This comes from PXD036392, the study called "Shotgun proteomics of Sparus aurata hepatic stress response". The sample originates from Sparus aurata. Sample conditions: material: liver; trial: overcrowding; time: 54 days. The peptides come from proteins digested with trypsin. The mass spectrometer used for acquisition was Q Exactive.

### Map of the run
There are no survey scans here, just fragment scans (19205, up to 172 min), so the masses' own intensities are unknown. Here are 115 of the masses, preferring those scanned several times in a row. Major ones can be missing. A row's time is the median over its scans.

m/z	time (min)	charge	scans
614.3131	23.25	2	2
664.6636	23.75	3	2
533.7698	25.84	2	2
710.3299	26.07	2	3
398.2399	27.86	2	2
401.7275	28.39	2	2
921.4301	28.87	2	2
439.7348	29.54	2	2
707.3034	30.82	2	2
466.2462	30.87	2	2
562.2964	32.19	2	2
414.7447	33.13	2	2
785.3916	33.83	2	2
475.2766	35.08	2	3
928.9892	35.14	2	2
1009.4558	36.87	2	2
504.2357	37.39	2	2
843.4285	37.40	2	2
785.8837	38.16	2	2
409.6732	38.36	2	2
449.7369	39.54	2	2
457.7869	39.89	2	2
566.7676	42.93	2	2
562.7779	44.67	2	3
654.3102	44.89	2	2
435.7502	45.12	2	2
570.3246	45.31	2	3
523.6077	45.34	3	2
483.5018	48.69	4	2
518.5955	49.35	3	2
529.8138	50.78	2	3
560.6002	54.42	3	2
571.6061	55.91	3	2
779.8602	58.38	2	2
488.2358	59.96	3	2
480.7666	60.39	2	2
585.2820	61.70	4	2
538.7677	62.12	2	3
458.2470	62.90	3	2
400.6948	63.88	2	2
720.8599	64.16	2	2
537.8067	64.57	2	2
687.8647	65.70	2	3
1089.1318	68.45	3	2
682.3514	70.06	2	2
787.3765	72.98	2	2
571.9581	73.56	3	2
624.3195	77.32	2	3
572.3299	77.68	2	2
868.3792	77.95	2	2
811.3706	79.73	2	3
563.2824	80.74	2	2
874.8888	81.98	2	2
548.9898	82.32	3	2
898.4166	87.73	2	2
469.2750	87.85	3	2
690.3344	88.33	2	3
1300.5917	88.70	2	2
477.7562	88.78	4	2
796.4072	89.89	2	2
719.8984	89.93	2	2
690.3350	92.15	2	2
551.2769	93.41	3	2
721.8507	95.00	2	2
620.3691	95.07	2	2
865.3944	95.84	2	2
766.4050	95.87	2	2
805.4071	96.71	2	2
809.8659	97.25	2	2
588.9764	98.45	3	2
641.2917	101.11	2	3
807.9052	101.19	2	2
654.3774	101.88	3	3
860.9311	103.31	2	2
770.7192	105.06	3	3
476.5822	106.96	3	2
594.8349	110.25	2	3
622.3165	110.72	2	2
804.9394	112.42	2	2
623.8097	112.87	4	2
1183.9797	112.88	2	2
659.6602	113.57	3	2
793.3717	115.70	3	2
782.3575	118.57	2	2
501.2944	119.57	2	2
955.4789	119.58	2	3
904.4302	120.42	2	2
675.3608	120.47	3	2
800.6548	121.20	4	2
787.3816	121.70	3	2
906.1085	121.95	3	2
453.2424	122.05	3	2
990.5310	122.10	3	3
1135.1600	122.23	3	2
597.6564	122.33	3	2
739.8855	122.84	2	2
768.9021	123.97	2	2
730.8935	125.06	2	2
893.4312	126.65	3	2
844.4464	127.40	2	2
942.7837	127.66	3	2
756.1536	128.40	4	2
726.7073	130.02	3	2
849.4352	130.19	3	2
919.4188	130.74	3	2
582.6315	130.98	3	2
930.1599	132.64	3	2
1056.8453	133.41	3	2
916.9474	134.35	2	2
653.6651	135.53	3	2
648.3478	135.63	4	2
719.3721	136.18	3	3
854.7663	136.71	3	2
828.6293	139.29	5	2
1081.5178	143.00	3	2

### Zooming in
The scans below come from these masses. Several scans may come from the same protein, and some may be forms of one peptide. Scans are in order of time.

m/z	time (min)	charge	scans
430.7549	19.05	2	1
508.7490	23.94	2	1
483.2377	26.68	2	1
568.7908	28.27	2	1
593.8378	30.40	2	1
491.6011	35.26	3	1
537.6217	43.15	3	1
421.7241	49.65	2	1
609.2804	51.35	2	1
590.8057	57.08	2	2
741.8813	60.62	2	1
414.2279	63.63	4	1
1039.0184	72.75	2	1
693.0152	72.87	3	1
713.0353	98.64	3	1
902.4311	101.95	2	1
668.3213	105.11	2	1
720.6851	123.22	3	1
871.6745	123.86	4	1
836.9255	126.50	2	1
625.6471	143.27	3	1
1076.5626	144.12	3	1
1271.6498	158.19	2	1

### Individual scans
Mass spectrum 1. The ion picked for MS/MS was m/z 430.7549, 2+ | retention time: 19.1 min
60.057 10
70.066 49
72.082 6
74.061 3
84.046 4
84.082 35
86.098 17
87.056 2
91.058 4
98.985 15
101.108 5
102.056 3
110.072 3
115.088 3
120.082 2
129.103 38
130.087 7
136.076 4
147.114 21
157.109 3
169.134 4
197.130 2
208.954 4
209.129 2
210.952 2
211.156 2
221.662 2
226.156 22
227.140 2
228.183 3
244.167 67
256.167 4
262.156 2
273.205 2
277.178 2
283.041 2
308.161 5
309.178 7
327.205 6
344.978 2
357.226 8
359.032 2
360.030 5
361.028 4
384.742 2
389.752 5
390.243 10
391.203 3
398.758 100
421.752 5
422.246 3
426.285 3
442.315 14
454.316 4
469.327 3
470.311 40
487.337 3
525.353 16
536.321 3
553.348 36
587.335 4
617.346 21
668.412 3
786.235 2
Fragment ions:
precursor-CH4SO++ 398.76
y2 244.17
imm. P 70.07
b4 470.31
y1-H2O 129.10
b5-CH4SO 553.35
imm. K-NH3 84.08
y2-H2O 226.16
b5 617.35
y1 147.11
imm. L/I 86.10
a4 442.32
b3 357.23
y1-NH3 130.09
b5++ 309.18
y3-CH4SO 327.21
imm. V 72.08
imm. K 101.11
precursor-H2O++ 421.75
imm. T 74.06
y3 391.20
precursor-NH3++ 422.25
a2 228.18
y2-NH3 227.14
Hits:
#1 RVTIM(+15.99)PK: high

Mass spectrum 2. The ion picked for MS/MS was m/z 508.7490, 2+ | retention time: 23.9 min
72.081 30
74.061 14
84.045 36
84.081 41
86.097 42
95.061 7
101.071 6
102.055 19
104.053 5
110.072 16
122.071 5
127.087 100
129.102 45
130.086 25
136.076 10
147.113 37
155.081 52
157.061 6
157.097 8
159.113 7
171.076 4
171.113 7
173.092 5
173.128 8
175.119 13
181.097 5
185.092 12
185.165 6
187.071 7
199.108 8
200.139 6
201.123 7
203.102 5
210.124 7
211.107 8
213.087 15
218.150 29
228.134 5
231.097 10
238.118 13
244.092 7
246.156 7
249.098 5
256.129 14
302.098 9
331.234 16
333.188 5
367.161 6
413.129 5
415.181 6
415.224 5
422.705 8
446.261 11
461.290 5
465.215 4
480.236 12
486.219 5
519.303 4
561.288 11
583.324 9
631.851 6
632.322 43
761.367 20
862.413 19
Fragment ions:
a2 127.09
b2 155.08
y1-H2O 129.10
y6 632.32
imm. L/I 86.10
imm. K-NH3 84.08
y1 147.11
imm. E-H2O 84.05
y2 218.15
y1-NH3 130.09
y7 761.37
y8 862.41
imm. E 102.06
y3 331.23
internal TE-H2O 213.09
imm. T 74.06
b3 256.13
b3-H2O 238.12
y9++ 480.24
y4 446.26
y5 561.29
internal TE 231.10
internal ADD 302.10
y8-H2O++ 422.71
internal PT 199.11
y2-NH3 201.12
internal AD 187.07
internal PT-CO 171.11
b4-H2O 367.16
y2-H2O 200.14
internal ADDL 415.18
a3 228.13
internal TE-CO 203.10
internal PT-H2O 181.10
Hits:
#1 GPTEADDLAK: high

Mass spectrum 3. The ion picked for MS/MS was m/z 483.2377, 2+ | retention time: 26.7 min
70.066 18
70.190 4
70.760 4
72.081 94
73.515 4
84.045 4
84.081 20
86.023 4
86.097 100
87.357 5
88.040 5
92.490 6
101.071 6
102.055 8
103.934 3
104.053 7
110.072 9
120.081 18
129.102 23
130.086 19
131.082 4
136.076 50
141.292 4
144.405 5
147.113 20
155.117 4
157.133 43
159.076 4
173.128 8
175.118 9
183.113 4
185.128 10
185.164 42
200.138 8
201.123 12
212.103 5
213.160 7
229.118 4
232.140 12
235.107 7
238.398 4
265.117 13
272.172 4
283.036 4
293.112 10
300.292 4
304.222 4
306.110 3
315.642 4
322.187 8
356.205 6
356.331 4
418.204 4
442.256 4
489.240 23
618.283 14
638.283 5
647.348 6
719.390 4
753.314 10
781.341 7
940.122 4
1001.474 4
Fragment ions:
imm. L/I 86.10
imm. Y 136.08
a2 157.13
y5 489.24
y6 618.28
y2 232.14
b2 185.13
y1 175.12
imm. E 102.06
y7 781.34
y4 418.20
imm. E-H2O 84.05
Hits:
#1 ALYEAGEGR: high

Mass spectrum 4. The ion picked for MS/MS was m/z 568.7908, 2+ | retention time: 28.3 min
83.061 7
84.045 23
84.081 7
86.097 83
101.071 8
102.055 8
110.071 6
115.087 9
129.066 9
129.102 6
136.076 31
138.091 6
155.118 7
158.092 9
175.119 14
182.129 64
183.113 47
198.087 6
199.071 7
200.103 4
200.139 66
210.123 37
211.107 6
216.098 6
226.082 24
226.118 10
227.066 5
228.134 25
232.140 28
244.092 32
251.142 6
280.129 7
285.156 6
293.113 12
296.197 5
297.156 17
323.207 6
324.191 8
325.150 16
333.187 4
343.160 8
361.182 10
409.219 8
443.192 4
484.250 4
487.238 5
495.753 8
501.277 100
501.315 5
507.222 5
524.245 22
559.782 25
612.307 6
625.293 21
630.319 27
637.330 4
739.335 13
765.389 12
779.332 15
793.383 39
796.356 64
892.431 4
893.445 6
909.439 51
Fragment ions:
imm. L/I 86.10
a2 200.14
y7 796.36
y8 909.44
b2-H2O 210.12
imm. Y 136.08
y2 232.14
precursor-H2O++ 559.78
b2 228.13
imm. E-H2O 84.05
y4 524.25
y5 625.29
y7-NH3 779.33
y1 175.12
y6 739.34
internal YE 293.11
y3 361.18
y1-NH3 158.09
imm. E 102.06
b3-NH3 324.19
y9-H2O++ 495.75
a1 101.07
b2-NH3 211.11
internal NT 216.10
internal IGN 285.16
b3-H2O 323.21
internal NT-H2O 198.09
y4-NH3 507.22
Hits:
#1 QVIGNTYEGR: high

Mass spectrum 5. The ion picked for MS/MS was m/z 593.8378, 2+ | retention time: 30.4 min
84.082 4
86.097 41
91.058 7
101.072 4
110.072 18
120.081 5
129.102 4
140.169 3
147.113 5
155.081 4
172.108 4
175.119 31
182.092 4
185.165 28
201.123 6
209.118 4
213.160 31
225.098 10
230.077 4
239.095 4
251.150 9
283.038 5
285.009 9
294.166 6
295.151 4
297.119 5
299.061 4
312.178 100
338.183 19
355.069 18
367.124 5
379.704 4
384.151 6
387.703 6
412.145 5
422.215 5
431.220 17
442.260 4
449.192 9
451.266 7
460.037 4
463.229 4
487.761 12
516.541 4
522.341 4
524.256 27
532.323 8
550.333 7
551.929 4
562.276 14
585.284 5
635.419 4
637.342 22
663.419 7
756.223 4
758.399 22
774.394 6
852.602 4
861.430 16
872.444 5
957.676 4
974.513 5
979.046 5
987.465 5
Fragment ions:
y2 312.18
imm. L/I 86.10
b2 213.16
y1 175.12
a2 185.17
y4 524.26
y5 637.34
internal ISH 338.18
imm. H 110.07
y7++ 431.22
y7 861.43
y8++ 487.76
internal SH 225.10
internal HL 251.15
b5-H2O 532.32
b5 550.33
b6 663.42
internal LISH 451.27
y6 774.39
y2-H2O 294.17
internal IS 201.12
y6++ 387.70
y8 974.51
y7-H2O++ 422.22
internal HLPD 463.23
y2-NH3 295.15
a6 635.42
a5 522.34
Hits:
#1 VLISHLPDHR: high

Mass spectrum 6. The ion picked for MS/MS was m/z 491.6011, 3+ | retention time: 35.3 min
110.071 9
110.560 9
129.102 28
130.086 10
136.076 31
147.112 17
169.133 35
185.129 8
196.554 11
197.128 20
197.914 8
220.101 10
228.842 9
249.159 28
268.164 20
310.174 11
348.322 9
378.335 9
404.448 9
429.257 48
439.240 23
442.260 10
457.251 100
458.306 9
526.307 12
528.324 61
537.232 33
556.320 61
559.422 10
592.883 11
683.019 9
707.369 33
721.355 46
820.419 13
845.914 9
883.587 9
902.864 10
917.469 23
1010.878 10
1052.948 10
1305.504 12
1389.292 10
Fragment ions: no ion series assigned
Hits: unknown

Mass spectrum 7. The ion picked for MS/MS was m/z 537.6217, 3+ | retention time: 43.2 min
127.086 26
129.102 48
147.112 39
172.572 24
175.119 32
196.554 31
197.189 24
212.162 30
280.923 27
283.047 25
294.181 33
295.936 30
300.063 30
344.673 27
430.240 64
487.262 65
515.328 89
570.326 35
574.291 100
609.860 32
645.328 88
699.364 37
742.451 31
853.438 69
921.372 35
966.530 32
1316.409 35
Fragment ions:
y6 574.29
y7 645.33
b9 853.44
y5 487.26
y4 430.24
b7 699.36
b6 570.33
b10 966.53
y1 175.12
Hits:
#1 KGDGLVEPGLASGPSAR: high

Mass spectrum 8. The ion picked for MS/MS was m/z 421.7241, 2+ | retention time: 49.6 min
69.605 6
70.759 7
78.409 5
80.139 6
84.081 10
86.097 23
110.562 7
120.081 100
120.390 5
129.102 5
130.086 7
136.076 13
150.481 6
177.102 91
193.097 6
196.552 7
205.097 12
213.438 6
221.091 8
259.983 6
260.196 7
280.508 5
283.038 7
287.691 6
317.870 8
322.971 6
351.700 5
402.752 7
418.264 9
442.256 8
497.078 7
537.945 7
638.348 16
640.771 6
Fragment ions:
imm. F 120.08
a2 177.10
imm. L/I 86.10
y6 638.35
imm. Y 136.08
b2 205.10
imm. K-NH3 84.08
y4 418.26
internal GY 221.09
y2 260.20
y1-NH3 130.09
internal GY-CO 193.10
y1-H2O 129.10
Hits:
#1 GFGYGTLK: fairly high

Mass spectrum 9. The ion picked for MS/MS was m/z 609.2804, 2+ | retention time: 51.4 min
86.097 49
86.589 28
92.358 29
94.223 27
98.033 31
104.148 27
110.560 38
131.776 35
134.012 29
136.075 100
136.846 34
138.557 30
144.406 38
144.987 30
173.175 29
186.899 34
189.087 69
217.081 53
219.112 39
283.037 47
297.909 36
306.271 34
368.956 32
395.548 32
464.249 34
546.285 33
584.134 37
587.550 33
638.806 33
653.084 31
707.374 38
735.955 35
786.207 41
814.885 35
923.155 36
Fragment ions:
imm. Y 136.08
a2 189.09
b2 217.08
y7 707.37
y4 464.25
Hits:
#1 SEYMVGSYGPK: fairly high

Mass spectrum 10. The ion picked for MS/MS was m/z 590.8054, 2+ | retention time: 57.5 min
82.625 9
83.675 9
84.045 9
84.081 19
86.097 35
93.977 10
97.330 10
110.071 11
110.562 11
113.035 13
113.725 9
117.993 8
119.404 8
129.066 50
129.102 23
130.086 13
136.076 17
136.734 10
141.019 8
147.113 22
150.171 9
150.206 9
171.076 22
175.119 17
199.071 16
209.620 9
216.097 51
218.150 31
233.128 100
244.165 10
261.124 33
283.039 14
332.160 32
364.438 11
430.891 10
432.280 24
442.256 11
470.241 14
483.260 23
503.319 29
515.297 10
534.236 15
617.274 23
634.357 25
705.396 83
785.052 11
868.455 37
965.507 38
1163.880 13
Fragment ions:
internal PY-CO 233.13
y7 705.40
b2 216.10
y9 965.51
y8 868.46
imm. L/I 86.10
internal PY 261.12
internal PYA 332.16
y2 218.15
y5 503.32
y6 634.36
y4 432.28
y1-H2O 129.10
y9++ 483.26
y1 147.11
imm. K-NH3 84.08
imm. Y 136.08
b2-NH3 199.07
internal PYAMA 534.24
y1-NH3 130.09
Hits:
#1 TNPYAMATIAK: high

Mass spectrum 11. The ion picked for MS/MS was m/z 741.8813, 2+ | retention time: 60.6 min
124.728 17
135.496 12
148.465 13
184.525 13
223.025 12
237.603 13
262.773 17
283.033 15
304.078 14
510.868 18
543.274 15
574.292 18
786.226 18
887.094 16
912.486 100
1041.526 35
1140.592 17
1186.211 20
Fragment ions:
y10 912.49
y11 1041.53
y6 574.29
y12 1140.59
Hits:
#1 GDGLVEPGLASGPSAR: fairly high

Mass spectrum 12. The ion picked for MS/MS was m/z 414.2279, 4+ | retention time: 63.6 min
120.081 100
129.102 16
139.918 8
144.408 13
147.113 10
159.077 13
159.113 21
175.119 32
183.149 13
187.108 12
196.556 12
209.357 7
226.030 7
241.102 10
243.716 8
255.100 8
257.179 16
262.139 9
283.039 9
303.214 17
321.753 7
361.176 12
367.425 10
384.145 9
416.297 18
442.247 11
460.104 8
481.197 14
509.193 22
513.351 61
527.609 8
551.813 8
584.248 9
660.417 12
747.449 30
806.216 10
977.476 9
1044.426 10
Fragment ions:
imm. F 120.08
y4 513.35
y1 175.12
y6 747.45
b4 509.19
internal SV-CO 159.11
y3 416.30
y2 303.21
y4++ 257.18
a4 481.20
b6++ 361.18
internal SV 187.11
y5 660.42
b4++ 255.10
Hits:
#1 PC(+57.02)NHVLSVSFPIKR: high

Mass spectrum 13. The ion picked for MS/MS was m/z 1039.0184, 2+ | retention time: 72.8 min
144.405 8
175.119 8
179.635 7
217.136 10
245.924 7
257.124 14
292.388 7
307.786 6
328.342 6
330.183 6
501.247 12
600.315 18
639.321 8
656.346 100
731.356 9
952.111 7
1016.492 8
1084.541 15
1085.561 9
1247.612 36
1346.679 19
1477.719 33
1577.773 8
Fragment ions:
y5 656.35
y10 1247.61
y12 1477.72
y11 1346.68
b5 600.32
y9 1084.54
internal QQ 257.12
b4 501.25
a2 217.14
b6 731.36
y5-NH3 639.32
y1 175.12
internal VMV 330.18
Hits:
#1 MIQQVMVYNNTVPQQQR: fairly high

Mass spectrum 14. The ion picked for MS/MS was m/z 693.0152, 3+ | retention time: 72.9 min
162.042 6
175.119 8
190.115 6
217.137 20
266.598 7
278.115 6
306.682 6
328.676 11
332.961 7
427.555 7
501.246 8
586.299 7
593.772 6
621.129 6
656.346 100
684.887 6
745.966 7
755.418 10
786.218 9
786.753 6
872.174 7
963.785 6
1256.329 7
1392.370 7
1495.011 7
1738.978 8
The same neutral mass as scan 13, at another charge and at about the same time. Shared peaks include scan 13's b4, y1 and y5.
Fragment ions:
y5 656.35
a2 217.14
y5++ 328.68
y6 755.42
b4 501.25
y1 175.12
internal YN 278.12
Hits:
#1 MIQQVMVYNNTVPQQQR: fairly high

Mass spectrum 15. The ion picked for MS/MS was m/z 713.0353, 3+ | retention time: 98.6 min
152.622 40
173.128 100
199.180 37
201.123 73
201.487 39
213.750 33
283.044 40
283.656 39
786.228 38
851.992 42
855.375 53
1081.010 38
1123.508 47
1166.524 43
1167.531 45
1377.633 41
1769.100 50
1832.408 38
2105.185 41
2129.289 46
Fragment ions:
a2 173.13
b2 201.12
y7 855.38
y10 M+1 1167.53
y10 1166.52
Hits:
#1 TVILSDTKLPDVTEEDFSK: low

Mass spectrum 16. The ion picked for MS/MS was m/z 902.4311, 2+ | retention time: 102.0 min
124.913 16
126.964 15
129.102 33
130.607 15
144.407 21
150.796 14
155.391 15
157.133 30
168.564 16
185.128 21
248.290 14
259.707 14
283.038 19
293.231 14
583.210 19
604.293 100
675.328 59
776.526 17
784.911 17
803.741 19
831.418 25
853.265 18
Fragment ions: no ion series assigned
Hits: no reliable match

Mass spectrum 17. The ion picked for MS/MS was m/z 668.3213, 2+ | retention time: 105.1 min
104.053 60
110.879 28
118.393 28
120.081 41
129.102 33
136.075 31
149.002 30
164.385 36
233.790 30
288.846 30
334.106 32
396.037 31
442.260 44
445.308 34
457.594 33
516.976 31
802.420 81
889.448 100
Fragment ions:
y8 889.45
y7 802.42
imm. M 104.05
b3 334.11
Hits:
#1 MSDLSGLDVGWR: fairly high

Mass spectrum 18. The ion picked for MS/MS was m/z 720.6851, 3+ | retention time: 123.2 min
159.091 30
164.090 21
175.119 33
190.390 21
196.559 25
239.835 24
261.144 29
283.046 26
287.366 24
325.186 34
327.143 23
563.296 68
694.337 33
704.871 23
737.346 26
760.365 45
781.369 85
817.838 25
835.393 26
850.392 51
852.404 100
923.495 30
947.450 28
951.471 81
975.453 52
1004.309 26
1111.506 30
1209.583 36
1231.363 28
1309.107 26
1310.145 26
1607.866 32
Fragment ions:
y8 852.40
y7 781.37
y9 951.47
y5 563.30
b8 850.39
b11 1209.58
y6 694.34
y1 175.12
b9 947.45
Hits:
#1 YGVQVTDSPYVVASMGVMTR: fairly high

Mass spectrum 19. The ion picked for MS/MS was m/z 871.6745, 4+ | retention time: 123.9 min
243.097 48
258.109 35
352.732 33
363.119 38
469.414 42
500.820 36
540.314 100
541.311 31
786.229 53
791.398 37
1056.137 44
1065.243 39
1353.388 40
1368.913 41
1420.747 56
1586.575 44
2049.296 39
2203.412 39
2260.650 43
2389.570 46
Fragment ions:
y5 540.31
y13 1420.75
b2 243.10
Hits:
#1 (+42.01)-AEQEPTPEQLAEIAAANEESTTSVNYKPPAQK: low

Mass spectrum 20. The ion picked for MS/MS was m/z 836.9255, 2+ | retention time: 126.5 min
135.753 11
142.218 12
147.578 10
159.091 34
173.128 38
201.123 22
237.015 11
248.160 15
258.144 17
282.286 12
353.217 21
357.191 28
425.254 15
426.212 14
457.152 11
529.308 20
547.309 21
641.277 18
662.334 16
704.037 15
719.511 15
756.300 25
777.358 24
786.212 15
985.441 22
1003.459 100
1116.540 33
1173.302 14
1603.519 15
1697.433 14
Fragment ions:
y9 1003.46
a2 173.13
imm. W 159.09
y10 1116.54
internal IGW 357.19
y7 777.36
y9-H2O 985.44
b2 201.12
y5 547.31
b4-H2O 353.22
internal PEN(+0.98)DAI 641.28
y6 662.33
y2 248.16
internal PEN(+0.98)D 457.15
Hits:
#1 SIIGWLPEN(+0.98)DAIDTK: high

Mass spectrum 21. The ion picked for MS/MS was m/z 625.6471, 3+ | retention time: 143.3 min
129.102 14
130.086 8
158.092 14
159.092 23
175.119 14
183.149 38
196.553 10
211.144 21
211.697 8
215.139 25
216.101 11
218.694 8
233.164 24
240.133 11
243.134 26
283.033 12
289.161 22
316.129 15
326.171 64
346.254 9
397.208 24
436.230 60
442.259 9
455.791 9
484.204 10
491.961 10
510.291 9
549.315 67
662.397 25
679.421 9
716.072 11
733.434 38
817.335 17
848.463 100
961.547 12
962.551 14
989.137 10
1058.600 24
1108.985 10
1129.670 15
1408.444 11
Fragment ions:
y8 848.46
y5 549.32
internal PID 326.17
y4 436.23
internal PI-CO 183.15
y7 733.43
y6 662.40
y10 1058.60
internal PIDA 397.21
imm. W 159.09
y3 289.16
internal PI 211.14
b7 817.34
b2 316.13
y9 M+1 962.55
y1 175.12
y1-NH3 158.09
y9 961.55
internal PIDAI 510.29
Hits:
#1 WESEEGVPIDAIIFGGR: high

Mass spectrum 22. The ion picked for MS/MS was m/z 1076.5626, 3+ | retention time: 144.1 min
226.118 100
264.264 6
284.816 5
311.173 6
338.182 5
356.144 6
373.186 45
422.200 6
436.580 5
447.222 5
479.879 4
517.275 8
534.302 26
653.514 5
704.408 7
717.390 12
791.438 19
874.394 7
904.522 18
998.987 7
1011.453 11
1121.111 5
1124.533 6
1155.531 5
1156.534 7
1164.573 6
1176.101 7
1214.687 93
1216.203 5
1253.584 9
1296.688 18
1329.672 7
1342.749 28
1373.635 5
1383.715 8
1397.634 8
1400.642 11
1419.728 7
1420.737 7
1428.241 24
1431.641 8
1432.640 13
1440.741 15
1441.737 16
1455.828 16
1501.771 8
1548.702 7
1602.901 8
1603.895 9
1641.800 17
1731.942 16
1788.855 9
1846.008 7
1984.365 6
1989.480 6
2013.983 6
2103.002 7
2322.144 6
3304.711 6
Fragment ions:
b2 226.12
y11 1214.69
b3 373.19
y12 1342.75
y4 534.30
y26++ 1428.24
y7 791.44
y8 904.52
y15 1731.94
y13 1455.83
y14 M+1 1603.90
y27++ 1501.77
y14 1602.90
y4-NH3 517.28
y6 704.41
y26-NH3++ 1419.73
b18 2013.98
internal PNV 311.17
internal AEFV 447.22
y2 338.18
Hits:
#1 PQFPGASAEFVDHLEFIQPNVISGIPVYR: fairly high

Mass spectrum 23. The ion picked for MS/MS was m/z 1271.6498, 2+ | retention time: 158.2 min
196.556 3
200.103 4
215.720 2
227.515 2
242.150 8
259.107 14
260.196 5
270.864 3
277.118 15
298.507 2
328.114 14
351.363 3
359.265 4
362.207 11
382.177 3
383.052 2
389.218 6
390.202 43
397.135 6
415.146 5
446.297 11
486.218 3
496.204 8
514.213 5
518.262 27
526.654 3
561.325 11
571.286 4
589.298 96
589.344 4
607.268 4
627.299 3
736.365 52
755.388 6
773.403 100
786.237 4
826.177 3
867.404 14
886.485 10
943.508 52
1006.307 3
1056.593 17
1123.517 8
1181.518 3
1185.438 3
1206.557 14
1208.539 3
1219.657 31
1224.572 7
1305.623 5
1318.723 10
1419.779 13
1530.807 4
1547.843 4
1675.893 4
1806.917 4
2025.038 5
Fragment ions:
y7 773.40
b5 589.30
b6 736.37
y9 943.51
b3 390.20
y11 1219.66
b4 518.26
y10 1056.59
b2 277.12
b10-H2O 1206.56
b7 867.40
b2-H2O 259.11
internal PDD 328.11
y13 1419.78
a3 362.21
y4 446.30
y5 561.33
y8 886.49
y12 1318.72
internal IQ 242.15
b9 1123.52
b10 1224.57
internal FIQ 389.22
y7-H2O 755.39
internal PDDSV 514.21
y2 260.20
internal PDDS 415.15
b11-H2O 1305.62
y18 2025.04
y3 359.27
internal QA 200.10
y14-NH3 1530.81
y14 1547.84
b5-H2O 571.29
y16 1806.92
y15 1675.89
internal PDDSVL 627.30
Hits:
#1 (+42.01)-SFIQAFMQQTVYLGLPDDSVLK: high

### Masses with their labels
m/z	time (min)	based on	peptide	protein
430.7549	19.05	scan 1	RVTIM(+15.99)PK	Core Histone H2A/H2B/H3 domain-containing protein (A0A671TM75)
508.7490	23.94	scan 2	GPTEADDLAK	G6PD
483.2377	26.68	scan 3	ALYEAGEGR	ANXA1
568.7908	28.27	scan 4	QVIGNTYEGR	CPB1
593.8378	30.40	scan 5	VLISHLPDHR	phosphoenolpyruvate carboxykinase (GTP) (A0A671VLK4)
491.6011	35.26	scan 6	unknown	-
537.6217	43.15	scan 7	KGDGLVEPGLASGPSAR	EHHADH
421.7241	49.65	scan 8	GFGYGTLK	vdac3
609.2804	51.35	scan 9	SEYMVGSYGPK	ARHGDIA
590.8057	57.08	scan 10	TNPYAMATIAK	phosphoenolpyruvate carboxykinase (GTP) (A0A671VLK4)
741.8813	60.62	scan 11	GDGLVEPGLASGPSAR	EHHADH
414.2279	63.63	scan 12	PC(+57.02)NHVLSVSFPIKR	GLUD2
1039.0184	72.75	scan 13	MIQQVMVYNNTVPQQQR	KHK
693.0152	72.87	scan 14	MIQQVMVYNNTVPQQQR	KHK
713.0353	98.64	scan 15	TVILSDTKLPDVTEEDFSK (uncertain)	KHK, if the peptide is right
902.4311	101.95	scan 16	unknown	-
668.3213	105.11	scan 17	MSDLSGLDVGWR	EHHADH
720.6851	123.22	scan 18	YGVQVTDSPYVVASMGVMTR	phosphoenolpyruvate carboxykinase (GTP) (A0A671VLK4)
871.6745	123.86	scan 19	(+42.01)-AEQEPTPEQLAEIAAANEESTTSVNYKPPAQK (uncertain)	ARHGDIA, if the peptide is right
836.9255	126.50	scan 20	SIIGWLPEN(+0.98)DAIDTK	phosphoenolpyruvate carboxykinase (GTP) (A0A671VLK4)
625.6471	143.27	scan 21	WESEEGVPIDAIIFGGR	phosphoenolpyruvate carboxykinase (GTP) (A0A671VLK4)
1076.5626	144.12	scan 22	PQFPGASAEFVDHLEFIQPNVISGIPVYR	BCKDHA
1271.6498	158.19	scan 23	(+42.01)-SFIQAFMQQTVYLGLPDDSVLK	ANXA1

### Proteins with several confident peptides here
- Scans 3 and 23: 2 peptides of Annexin (ANXA1, A0A671W6F6). These scans cover residues 36-57 and 229-237 of its 370 residues.
- Scans 5, 10, 18, 20 and 21: 5 peptides of phosphoenolpyruvate carboxykinase (GTP) (LOC115570473, A0A671VLK4). These scans cover residues 168-187, 230-239, 356-366, 432-448 and 558-572 of its 627 residues.
- Scans 7, 11 and 17: 3 peptides of Peroxisomal bifunctional enzyme (EHHADH, A0A671Z256). These scans cover residues 517-528 and 531-547 of its 719 residues.